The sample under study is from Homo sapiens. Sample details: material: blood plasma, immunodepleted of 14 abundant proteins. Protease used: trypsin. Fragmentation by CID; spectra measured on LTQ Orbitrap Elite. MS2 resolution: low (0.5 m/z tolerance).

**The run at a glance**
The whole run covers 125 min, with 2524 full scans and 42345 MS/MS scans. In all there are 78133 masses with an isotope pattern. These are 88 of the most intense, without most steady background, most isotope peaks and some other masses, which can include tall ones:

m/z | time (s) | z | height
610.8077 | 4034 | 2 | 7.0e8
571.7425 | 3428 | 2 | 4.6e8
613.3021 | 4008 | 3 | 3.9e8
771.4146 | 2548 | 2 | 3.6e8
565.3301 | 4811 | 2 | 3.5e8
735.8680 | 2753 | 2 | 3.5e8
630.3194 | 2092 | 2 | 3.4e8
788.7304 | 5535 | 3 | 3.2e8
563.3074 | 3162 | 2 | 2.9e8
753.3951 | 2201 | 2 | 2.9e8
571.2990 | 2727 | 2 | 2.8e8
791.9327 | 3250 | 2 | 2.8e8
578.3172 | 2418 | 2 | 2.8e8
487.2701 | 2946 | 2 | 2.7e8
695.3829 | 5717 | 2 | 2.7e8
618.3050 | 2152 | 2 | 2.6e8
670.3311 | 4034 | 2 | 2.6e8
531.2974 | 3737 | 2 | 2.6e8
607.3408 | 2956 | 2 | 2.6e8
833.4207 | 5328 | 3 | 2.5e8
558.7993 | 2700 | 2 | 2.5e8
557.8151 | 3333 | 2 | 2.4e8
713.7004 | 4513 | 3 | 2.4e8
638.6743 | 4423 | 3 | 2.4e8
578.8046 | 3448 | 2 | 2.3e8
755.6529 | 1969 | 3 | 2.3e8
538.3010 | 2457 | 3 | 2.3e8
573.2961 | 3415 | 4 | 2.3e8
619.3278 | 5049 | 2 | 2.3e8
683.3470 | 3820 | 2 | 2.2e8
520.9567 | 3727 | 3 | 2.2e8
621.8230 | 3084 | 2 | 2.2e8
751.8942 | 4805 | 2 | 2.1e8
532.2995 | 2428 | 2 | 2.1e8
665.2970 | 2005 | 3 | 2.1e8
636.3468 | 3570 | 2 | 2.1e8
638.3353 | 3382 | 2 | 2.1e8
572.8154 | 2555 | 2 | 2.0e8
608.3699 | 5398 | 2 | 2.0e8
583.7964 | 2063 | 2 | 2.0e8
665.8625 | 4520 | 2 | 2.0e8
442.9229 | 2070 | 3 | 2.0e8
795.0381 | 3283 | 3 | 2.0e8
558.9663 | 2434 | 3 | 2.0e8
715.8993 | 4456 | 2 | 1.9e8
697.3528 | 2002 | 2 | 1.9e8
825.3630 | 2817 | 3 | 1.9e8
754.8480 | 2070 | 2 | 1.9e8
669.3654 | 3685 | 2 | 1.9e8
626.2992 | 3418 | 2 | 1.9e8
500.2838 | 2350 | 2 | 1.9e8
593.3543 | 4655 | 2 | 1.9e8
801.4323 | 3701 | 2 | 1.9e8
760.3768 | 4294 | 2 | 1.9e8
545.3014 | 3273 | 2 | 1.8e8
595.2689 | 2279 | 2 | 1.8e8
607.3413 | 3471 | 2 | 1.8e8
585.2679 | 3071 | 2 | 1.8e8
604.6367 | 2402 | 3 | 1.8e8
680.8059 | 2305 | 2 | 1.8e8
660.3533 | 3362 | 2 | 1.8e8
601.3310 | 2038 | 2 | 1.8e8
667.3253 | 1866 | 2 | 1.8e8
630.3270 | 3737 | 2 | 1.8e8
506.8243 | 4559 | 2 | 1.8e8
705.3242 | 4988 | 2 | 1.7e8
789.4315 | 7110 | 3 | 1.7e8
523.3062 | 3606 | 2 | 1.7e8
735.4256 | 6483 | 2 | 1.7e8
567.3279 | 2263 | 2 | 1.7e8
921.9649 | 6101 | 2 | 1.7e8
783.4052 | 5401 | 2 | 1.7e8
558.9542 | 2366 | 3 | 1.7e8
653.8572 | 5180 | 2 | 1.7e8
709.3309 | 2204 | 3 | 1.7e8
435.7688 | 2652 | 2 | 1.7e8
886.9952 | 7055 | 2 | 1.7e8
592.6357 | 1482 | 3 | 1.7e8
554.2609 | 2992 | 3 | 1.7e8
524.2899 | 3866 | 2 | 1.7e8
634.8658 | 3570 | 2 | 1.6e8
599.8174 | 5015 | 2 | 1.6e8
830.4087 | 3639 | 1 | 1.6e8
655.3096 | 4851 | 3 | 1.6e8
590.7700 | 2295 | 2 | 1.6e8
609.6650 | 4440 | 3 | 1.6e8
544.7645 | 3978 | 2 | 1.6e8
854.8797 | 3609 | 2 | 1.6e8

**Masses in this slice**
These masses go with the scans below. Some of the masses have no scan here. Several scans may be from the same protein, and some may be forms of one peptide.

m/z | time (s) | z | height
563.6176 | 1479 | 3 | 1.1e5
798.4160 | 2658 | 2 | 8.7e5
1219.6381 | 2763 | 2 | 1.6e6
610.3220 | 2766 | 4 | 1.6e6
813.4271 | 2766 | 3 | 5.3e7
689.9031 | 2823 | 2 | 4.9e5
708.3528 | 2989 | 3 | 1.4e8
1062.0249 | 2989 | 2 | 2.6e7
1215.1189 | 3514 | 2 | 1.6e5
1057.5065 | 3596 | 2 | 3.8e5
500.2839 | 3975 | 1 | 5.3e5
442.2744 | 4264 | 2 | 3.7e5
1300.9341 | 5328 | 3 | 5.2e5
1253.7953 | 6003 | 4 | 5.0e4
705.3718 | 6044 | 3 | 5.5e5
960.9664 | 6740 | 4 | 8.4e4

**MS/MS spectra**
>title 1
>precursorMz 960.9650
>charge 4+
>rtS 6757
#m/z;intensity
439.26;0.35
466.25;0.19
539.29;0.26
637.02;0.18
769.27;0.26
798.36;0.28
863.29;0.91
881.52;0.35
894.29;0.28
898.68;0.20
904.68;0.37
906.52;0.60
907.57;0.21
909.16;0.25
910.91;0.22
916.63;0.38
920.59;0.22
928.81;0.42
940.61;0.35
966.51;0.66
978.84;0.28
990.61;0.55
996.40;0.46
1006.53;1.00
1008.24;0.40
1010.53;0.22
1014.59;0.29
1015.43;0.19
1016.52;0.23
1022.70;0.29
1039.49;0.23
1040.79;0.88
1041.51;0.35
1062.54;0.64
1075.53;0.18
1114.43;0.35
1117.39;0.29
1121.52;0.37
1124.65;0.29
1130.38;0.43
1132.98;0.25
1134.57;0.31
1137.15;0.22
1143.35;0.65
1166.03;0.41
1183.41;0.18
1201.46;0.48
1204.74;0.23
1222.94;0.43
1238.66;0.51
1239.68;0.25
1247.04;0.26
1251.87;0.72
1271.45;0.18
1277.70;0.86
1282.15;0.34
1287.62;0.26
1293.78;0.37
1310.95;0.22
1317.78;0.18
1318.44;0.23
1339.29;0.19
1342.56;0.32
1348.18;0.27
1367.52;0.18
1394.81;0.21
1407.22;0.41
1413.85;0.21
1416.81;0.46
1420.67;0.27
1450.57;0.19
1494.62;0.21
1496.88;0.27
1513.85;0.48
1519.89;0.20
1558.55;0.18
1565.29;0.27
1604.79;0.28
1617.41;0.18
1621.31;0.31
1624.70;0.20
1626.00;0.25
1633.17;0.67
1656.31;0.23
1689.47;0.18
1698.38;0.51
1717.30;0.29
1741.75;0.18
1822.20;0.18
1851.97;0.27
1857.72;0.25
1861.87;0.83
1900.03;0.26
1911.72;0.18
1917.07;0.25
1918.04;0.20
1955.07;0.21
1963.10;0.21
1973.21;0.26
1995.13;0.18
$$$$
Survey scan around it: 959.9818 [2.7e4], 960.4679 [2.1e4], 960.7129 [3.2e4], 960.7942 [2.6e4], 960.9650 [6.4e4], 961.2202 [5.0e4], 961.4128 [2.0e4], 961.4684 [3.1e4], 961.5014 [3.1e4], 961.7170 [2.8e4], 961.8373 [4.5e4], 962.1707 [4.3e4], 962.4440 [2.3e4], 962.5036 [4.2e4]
Fragment assignments:
y13	1342.56
y19	1917.07
b9	1062.54
b22^2	1114.43
b24^2	1201.46
y19+i	1918.04
Peptide call: ISITERSC(+57.02)DGAAGLPEVPAESSSSPPGSEVASLTQPEK [40%]

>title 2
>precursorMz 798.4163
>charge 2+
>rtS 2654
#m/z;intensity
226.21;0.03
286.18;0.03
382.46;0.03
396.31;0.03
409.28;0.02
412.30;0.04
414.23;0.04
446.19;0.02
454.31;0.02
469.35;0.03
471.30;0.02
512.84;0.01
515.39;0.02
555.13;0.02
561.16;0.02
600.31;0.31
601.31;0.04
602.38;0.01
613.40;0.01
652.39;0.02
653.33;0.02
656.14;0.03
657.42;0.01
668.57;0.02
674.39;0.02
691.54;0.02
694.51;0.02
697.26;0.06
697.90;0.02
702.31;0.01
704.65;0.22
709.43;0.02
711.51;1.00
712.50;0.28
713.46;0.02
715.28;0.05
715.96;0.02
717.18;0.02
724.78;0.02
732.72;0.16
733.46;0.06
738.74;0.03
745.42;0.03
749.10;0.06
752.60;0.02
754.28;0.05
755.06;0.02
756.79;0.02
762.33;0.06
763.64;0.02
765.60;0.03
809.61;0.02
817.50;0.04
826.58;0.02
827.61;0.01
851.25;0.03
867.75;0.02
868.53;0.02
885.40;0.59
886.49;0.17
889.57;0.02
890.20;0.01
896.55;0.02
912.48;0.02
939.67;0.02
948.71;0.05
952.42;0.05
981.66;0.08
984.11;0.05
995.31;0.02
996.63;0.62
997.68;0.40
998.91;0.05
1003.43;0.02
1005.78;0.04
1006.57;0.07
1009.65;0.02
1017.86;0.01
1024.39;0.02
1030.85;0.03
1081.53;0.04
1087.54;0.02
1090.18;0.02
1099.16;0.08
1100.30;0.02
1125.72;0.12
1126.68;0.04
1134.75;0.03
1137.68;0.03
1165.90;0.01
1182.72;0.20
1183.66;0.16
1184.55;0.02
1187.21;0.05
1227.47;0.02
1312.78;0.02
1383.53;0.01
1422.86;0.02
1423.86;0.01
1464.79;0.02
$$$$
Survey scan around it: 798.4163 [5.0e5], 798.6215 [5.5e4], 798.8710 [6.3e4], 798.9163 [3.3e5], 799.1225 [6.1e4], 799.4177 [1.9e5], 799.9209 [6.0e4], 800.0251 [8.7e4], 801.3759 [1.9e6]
Fragment assignments:
y6	711.51
y9	996.63
y10	1125.72
y11	1182.72
y13^2	704.65
y14^2	732.72
b3	286.18
b4	414.23
b5	471.30
b6	600.31
b9	885.40
b11	1081.53
b4-18	396.31
b6+i	601.31
y6+i	712.50
b9+i	886.49
y9+i	997.68
y10+i	1126.68
y11+i	1183.66
Peptide call: MGPKGEP(+15.99)GDPVNLLR [70%]
From: Ficolin-3 (FCN3, O75636), if the peptide is right

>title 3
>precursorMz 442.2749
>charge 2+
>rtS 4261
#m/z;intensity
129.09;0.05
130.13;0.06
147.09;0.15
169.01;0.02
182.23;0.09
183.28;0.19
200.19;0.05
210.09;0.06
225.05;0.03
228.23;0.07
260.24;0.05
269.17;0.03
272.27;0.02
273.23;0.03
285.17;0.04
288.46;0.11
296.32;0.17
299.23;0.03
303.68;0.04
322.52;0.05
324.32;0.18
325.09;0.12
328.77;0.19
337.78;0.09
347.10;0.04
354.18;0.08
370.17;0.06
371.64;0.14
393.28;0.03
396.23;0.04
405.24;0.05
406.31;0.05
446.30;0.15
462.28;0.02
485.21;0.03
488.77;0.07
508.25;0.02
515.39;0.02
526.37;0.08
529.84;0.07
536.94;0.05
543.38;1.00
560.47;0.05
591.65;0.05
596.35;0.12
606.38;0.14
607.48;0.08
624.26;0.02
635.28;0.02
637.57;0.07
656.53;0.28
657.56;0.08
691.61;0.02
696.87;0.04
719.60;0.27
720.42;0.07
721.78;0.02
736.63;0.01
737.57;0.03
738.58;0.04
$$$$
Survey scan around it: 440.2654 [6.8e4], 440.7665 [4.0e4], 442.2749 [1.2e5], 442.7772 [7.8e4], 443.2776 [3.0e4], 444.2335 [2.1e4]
Fragment assignments:
y1	147.09
y2	260.24
y3	446.30
y4	543.38
y5	656.53
y5^2	328.77
b2	228.23
b5	624.26
y1-17	130.13
y4-17	526.37
y6-17	738.58
b2-18	210.09
b3-17	324.32
b5-18	606.38
b6-18	719.60
a2	200.19
a5	596.35
y5+i	657.56
Peptide call: QVLPWLK [99%]
From: Complement factor B (CFB, P00751)

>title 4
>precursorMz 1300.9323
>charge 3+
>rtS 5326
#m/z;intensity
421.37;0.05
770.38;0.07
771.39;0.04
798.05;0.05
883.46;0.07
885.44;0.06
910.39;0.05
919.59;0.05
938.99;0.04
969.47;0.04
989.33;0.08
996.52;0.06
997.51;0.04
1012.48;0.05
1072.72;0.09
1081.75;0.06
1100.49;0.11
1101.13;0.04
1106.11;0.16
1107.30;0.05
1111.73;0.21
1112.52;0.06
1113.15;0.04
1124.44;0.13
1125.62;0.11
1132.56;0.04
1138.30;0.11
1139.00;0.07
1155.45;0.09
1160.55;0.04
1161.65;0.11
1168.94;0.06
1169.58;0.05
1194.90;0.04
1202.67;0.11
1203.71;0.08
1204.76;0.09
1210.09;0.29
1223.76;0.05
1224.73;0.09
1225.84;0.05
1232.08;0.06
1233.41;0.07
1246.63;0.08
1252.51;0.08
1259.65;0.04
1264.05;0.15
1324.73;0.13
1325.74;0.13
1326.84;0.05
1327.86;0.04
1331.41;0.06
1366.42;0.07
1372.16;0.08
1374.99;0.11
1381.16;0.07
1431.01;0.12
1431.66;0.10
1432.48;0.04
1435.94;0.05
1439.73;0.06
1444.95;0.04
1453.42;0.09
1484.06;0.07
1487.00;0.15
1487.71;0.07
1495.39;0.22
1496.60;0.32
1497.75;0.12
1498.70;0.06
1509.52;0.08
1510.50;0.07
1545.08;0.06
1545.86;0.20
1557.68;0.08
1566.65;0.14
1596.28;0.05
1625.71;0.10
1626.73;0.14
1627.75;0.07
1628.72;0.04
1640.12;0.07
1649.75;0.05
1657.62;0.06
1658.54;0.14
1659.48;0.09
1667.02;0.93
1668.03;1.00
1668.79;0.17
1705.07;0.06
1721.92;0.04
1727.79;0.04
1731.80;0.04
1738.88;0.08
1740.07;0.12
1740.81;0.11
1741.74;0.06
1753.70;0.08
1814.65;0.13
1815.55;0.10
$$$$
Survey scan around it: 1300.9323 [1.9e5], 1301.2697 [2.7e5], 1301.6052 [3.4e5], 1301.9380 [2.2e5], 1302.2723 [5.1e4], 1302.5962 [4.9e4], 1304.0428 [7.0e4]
Fragment assignments:
y6	770.38
y8	996.52
y9	1124.44
y11	1324.73
y12	1439.73
y13	1496.60
y14	1625.71
y15	1738.88
y26^2	1431.01
y30^2	1667.02
y31^2	1740.81
y32^2	1814.65
y32^3	1210.09
b3	421.37
b9	1155.45
b26^2	1453.42
b27^2	1509.52
b28^2	1566.65
b31^2	1753.70
b20^2 or b9-17	1138.30
b28-17^2 or b28-18^2	1557.68
y6+i	771.39
y8+i	997.51
y9+i	1125.62
y11+i	1325.74
y13+i	1497.75
Peptide call: LC(+57.02)FFPFVEN(+0.98)GHSESSGQTHLEGDTVQIIC(+57.02)NTGYR [50%]; alternatively LC(+57.02)FFPFVENGHSESSGQTHLEGDTVQ(+0.98)IIC(+57.02)NTGYR [15%]; alternatively LC(+57.02)FFPFVENGHSESSGQ(+0.98)THLEGDTVQIIC(+57.02)NTGYR [10%]
The site of the modification is ambiguous.
From: Complement factor H-related protein 1 (CFHR1, Q03591) (or a close relative), if the peptide is right

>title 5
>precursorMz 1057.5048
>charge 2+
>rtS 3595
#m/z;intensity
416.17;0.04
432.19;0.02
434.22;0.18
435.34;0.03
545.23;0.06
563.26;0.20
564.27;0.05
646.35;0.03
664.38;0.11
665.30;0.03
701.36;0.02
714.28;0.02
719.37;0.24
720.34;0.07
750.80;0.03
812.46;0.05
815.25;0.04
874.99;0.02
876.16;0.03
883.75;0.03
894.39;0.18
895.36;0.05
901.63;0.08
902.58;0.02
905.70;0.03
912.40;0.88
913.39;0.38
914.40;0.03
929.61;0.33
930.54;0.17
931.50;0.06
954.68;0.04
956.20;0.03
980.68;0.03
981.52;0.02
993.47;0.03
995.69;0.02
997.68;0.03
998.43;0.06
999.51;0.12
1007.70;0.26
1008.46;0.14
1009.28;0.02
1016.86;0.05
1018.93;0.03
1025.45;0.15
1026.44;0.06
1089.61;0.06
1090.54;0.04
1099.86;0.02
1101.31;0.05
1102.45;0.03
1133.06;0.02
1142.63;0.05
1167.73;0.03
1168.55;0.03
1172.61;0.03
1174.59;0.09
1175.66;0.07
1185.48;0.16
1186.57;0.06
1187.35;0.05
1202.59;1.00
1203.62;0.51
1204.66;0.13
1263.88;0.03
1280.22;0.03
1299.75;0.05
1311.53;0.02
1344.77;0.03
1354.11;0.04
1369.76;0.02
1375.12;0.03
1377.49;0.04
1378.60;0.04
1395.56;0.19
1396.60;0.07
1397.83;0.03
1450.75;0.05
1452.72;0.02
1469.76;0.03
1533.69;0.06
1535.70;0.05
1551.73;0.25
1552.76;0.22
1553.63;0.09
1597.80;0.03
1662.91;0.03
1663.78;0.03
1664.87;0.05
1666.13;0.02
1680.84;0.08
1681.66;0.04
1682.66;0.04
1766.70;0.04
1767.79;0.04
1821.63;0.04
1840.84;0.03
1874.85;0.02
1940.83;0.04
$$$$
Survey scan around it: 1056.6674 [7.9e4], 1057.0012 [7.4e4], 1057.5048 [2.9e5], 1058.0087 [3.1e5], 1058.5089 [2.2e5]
Fragment assignments:
y4	434.22
y6	664.38
y7	815.25
y8	912.40
y9	1025.45
y10	1185.48
y12	1395.56
y14	1664.87
b6	719.37
b8	929.61
b9	1089.61
b10	1202.59
b11	1299.75
b12	1450.75
b14	1680.84
y4-18	416.17
y6-18	646.35
y8-18	894.39
y12-17	1378.60
b4-18	432.19
b6-18	701.36
a8	901.63
a10	1174.59
y5 or b5	563.26
y13 or b13	1551.73
y4+i	435.34
y6+i	665.30
b6+i	720.34
y8+i	913.39
b8+i	930.54
y9+i	1026.44
b9+i	1090.54
y10+i	1186.57
b10+i	1203.62
y12+i	1396.60
b14+i	1681.66
Peptide call: YGQTIRPIC(+57.02)LPC(+47.98)TEGTTR [90%]
From: Complement factor B (CFB, P00751)

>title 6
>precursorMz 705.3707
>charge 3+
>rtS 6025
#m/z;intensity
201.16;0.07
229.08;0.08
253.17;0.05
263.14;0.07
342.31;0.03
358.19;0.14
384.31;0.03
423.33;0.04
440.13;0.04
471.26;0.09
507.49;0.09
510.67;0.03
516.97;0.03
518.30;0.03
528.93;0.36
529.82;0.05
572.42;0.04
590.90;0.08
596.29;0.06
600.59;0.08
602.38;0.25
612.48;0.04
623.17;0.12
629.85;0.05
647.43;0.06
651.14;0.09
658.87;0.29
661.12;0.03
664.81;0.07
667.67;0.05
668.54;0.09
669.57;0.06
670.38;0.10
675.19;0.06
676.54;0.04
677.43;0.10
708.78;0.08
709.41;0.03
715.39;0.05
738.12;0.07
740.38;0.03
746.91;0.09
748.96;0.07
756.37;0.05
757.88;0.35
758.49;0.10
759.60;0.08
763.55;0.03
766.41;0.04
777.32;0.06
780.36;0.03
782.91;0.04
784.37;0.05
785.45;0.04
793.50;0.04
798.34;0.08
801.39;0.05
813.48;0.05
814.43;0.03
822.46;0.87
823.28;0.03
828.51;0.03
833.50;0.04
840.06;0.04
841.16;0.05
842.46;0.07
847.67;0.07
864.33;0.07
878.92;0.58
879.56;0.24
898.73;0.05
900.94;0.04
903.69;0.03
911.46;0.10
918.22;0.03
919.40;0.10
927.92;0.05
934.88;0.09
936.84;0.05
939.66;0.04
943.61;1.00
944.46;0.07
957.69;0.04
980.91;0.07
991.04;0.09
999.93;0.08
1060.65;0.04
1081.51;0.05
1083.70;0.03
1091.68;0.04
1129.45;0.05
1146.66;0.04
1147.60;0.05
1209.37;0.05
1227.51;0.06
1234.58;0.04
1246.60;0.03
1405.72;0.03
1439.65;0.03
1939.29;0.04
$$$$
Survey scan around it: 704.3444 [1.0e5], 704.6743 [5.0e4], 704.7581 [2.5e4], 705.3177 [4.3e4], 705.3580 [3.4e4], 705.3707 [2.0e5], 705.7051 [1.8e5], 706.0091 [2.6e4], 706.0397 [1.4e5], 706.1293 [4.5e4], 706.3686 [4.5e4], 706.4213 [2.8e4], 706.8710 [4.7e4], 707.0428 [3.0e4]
Fragment assignments:
y8	919.40
y9^2	528.93
y10^2	602.38
y11^2	658.87
y13^2	757.88
y15^2	878.92
y16^2	943.61
y17^2	999.93
b2	229.08
b3	358.19
b4	471.26
b7	798.34
b8	911.46
b14^2	842.46
y17-18^2	991.04
b7-18	780.36
a2	201.16
y7 or y14^2	822.46
y16-17^2 or y16-18^2	934.88
Peptide call: DLEIEVVLFHPNYNINGK [99%]
From: Complement factor B (CFB, P00751)

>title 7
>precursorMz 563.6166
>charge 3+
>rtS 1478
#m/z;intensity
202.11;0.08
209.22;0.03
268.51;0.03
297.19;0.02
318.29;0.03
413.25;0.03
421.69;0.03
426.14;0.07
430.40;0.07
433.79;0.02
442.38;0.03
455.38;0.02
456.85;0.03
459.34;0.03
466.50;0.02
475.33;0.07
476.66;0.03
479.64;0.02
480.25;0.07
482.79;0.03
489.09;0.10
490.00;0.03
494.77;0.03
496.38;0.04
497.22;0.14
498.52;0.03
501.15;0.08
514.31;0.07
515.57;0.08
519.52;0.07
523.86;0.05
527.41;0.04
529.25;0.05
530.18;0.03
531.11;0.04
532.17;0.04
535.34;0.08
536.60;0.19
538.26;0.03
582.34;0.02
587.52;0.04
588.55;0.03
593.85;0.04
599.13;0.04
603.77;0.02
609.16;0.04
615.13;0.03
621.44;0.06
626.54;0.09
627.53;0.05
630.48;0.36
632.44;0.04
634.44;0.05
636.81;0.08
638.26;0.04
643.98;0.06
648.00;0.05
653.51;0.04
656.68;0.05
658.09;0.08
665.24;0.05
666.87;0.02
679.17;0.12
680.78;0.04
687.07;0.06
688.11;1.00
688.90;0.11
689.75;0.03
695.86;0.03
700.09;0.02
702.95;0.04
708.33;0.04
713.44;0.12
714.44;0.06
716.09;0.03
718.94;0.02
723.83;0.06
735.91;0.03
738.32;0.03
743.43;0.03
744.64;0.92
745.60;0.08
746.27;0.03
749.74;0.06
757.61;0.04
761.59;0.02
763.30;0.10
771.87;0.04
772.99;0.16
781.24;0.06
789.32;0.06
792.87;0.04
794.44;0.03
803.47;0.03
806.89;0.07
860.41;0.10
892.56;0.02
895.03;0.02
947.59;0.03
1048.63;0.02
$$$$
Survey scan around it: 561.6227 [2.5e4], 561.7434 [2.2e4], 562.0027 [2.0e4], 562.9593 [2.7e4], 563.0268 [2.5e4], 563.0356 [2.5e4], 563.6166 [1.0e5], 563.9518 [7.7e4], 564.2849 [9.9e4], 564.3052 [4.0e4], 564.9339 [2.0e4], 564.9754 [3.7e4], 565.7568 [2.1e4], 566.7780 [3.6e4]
Fragment assignments:
y5	497.22
y6	626.54
y7	713.44
y12^2	630.48
y13^2	688.11
y14^2	744.64
b2	202.11
b9^2	489.09
b8-17	860.41
y13-18^2 or y13-17^2	679.17
b15-18^2 or b15-17^2	763.30
y7+i	714.44
Peptide call: SNLN(+0.98)GRYAVSEAAAHK [98%]
From: Ficolin-3 (FCN3, O75636)

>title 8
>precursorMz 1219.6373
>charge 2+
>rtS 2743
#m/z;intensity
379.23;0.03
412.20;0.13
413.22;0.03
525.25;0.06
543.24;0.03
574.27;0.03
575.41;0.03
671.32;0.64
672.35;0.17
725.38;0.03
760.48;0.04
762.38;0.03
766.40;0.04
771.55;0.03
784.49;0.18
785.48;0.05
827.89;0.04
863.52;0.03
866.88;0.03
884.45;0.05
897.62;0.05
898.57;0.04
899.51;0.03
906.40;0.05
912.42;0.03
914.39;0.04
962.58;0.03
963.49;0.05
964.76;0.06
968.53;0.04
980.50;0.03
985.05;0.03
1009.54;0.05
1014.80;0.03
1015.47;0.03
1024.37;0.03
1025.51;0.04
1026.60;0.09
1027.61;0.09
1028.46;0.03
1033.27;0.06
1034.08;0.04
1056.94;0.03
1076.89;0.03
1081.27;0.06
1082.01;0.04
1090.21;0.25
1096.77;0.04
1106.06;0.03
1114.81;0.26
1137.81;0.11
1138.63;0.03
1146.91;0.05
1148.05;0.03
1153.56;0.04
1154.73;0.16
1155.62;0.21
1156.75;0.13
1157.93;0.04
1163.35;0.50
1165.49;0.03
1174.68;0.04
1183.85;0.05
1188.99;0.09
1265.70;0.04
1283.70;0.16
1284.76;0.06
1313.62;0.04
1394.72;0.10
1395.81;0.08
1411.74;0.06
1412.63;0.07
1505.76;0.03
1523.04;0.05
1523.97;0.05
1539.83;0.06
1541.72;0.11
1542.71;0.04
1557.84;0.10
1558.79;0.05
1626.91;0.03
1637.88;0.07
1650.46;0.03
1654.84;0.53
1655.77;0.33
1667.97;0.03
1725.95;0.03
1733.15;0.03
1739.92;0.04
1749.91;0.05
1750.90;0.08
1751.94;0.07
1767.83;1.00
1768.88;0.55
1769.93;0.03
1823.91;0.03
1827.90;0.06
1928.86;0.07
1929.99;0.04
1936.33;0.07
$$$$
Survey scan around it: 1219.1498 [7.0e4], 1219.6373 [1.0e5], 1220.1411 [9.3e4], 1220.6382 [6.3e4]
Fragment assignments:
y5	574.27
y6	671.32
y7	784.49
y8	897.62
y9	1026.60
y10	1155.62
y12	1411.74
y13	1539.83
y14	1667.97
y15	1827.90
y19^2	1114.81
y20^2	1163.35
b12	1412.63
b13	1541.72
b14	1654.84
b15	1767.83
b19^2	1090.21
y7-18	766.40
b12-18	1394.72
b14-17	1637.88
b15-18	1749.91
b15-17	1750.90
a15	1739.92
y11 or b11	1283.70
y6+i	672.35
y7+i	785.48
y10+i	1156.75
b12-18+i	1395.81
b13+i	1542.71
b14+i	1655.77
b15-17+i	1751.94
b15+i	1768.88
Peptide call: LPPTTTC(+57.02)QQQKEELLPAQDIK [99%]
From: Complement factor B (CFB, P00751)

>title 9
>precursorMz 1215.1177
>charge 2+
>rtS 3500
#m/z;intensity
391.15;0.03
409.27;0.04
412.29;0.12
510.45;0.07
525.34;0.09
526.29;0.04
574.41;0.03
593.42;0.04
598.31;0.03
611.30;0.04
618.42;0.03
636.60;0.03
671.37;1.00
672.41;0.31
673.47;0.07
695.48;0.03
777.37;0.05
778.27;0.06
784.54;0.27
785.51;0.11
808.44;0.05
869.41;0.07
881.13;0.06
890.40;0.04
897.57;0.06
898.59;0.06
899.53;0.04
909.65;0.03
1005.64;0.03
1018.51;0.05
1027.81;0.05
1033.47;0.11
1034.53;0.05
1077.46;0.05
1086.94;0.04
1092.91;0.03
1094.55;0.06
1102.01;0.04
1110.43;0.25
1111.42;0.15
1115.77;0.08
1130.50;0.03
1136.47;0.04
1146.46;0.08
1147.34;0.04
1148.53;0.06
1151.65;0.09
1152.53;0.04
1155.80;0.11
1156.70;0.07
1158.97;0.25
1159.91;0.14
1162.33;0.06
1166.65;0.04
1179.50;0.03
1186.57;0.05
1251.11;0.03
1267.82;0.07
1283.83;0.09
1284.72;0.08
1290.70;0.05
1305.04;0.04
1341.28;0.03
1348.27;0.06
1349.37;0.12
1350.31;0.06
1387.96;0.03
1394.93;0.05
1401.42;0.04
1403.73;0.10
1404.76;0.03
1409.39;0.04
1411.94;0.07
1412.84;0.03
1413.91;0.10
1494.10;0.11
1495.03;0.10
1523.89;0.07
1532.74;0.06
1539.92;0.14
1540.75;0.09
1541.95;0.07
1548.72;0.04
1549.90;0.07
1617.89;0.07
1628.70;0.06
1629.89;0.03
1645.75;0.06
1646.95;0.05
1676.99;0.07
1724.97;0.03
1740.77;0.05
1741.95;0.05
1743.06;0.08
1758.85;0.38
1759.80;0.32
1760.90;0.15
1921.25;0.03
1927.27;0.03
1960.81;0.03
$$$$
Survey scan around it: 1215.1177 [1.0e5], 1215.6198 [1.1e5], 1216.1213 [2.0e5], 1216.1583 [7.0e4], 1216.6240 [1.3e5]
Relative to scan 8, the neutral mass is about 9.04 Da lighter. The peaks in common include that scan's y5, y6, y7, y8, y10, y12 and y13. Shifted by that mass, divided by the ion's charge: that scan's b12 to 1403.73, b13 to 1532.74, b14 to 1645.75, b15 to 1758.85, y19^2 to 1110.43.
Fragment assignments:
y5	574.41
y6	671.37
y7	784.54
y8	897.57
y10	1155.80
y11	1283.83
y12	1411.94
y13	1539.92
y19^2	1110.43
y20^2	1158.97
b4	409.27
b5	510.45
b6	611.30
b8	890.40
b9	1018.51
b10	1146.46
b12	1403.73
b13	1532.74
b14	1645.75
b15	1758.85
b6-18	593.42
a14	1617.89
y6+i	672.41
y7+i	785.51
b10+i	1147.34
y10+i	1156.70
y11+i	1284.72
b12+i	1404.76
y12+i	1412.84
y13+i	1540.75
b15+i	1759.80
Peptide call: LPPTTTC(+47.98)QQQKEELLPAQDIK [85%]
From: Complement factor B (CFB, P00751)

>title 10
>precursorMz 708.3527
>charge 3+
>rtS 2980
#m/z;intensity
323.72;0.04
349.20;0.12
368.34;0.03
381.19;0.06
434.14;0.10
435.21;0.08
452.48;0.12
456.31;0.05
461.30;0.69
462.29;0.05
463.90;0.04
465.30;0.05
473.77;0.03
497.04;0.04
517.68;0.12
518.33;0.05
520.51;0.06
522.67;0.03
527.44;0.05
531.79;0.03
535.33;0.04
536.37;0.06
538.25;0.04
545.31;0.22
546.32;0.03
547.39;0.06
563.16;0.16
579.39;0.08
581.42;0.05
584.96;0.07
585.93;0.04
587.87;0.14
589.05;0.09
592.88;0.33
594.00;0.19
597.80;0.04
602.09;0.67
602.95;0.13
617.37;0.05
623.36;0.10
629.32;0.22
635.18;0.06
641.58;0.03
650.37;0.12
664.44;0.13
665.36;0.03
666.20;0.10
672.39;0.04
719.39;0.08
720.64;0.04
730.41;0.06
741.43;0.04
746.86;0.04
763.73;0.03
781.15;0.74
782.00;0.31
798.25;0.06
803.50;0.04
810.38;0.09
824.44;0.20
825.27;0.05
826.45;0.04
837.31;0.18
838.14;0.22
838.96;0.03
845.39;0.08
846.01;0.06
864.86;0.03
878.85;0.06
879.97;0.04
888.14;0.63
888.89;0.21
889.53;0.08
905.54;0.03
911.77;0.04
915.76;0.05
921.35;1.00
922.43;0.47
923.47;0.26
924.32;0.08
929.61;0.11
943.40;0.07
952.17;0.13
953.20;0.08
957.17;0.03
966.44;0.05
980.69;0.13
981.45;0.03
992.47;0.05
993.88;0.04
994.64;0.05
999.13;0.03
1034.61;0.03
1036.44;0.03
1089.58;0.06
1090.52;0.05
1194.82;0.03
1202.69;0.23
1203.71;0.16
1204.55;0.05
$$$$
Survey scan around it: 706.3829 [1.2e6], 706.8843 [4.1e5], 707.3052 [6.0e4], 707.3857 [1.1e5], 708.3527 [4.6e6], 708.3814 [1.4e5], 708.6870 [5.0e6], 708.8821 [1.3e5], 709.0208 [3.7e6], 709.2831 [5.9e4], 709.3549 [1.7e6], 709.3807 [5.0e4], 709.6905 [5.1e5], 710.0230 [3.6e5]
Relative to scan 5, this peptide measures about 9.04 Da heavier. Shared peaks include that scan's b6, b8, b9, b10, y4 and y6. Moved by the same mass: scan 5's y7 to 824.44, y8 to 921.35, y9 to 1034.61.
Fragment assignments:
y4	434.14
y6	664.44
y7	824.44
y8	921.35
y8^2	461.30
y9	1034.61
y9^2	517.68
y10^2	597.80
y15^2	888.14
y16^2	952.17
y17^2	980.69
b3	349.20
b6	719.39
b8	929.61
b9	1089.58
b10	1202.69
b10^2	602.09
b11^2	650.37
y5 or b5	563.16
y13^2 or b13^2	781.15
y6+i	665.36
y7+i	825.27
y8+i	922.43
b9+i	1090.52
b10+i	1203.71
Peptide call: YGQTIRPIC(+57.02)LPC(+57.02)TEGTTR [99%]
From: Complement factor B (CFB, P00751)

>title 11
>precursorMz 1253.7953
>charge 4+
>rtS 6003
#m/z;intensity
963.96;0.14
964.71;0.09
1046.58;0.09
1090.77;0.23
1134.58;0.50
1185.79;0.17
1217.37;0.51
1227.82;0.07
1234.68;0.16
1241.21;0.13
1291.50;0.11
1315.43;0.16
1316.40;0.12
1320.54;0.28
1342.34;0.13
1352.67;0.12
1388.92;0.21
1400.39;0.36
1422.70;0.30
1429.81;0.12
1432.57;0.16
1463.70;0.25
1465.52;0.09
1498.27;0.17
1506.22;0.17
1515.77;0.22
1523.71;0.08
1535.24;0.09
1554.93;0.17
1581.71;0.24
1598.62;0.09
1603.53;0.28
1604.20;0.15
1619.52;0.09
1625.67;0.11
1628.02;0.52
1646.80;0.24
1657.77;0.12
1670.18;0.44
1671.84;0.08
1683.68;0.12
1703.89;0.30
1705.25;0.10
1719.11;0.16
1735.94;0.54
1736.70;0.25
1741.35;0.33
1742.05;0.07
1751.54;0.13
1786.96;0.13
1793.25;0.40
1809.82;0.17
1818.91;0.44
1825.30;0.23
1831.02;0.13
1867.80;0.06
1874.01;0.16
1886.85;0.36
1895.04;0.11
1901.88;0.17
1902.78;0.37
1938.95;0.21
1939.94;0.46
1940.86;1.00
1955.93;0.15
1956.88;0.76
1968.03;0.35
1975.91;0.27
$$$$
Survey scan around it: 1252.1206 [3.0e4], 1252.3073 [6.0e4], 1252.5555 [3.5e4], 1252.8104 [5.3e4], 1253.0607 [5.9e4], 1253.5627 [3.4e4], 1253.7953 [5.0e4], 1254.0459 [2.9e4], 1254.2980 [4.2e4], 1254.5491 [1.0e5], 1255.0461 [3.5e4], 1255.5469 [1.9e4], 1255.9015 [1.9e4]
Fragment assignments: none made
Peptide call: unassigned

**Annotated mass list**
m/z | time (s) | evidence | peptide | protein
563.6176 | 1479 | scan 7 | SNLN(+0.98)GRYAVSEAAAHK | FCN3
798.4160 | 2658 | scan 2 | MGPKGEP(+15.99)GDPVNLLR (uncertain) | FCN3, if the peptide is right
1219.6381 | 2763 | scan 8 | LPPTTTC(+57.02)QQQKEELLPAQDIK | CFB
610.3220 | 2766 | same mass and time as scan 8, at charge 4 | LPPTTTC(+57.02)QQQKEELLPAQDIK | CFB
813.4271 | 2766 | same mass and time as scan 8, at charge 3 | LPPTTTC(+57.02)QQQKEELLPAQDIK | CFB
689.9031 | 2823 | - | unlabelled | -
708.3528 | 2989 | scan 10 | YGQTIRPIC(+57.02)LPC(+57.02)TEGTTR | CFB
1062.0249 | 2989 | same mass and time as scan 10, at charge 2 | YGQTIRPIC(+57.02)LPC(+57.02)TEGTTR | CFB
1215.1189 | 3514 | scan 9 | LPPTTTC(+47.98)QQQKEELLPAQDIK | CFB
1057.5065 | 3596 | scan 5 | YGQTIRPIC(+57.02)LPC(+47.98)TEGTTR | CFB
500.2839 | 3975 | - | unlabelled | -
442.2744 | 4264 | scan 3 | QVLPWLK | CFB
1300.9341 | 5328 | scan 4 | LC(+57.02)FFPFVEN(+0.98)GHSESSGQTHLEGDTVQIIC(+57.02)NTGYR (only a guess) | CFHR1 (or a close relative), if the peptide is right
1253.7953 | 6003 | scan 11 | unlabelled | -
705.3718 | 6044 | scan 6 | DLEIEVVLFHPNYNINGK | CFB
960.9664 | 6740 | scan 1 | ISITERSC(+57.02)DGAAGLPEVPAESSSSPPGSEVASLTQPEK (only a guess) | -

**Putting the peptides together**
- Scans 3, 5, 6, 8, 9 and 10: 4 peptides of Complement factor B (CFB, P00751). These scans cover residues 547-564, 588-605, 609-629 and 747-753 of its 764 residues.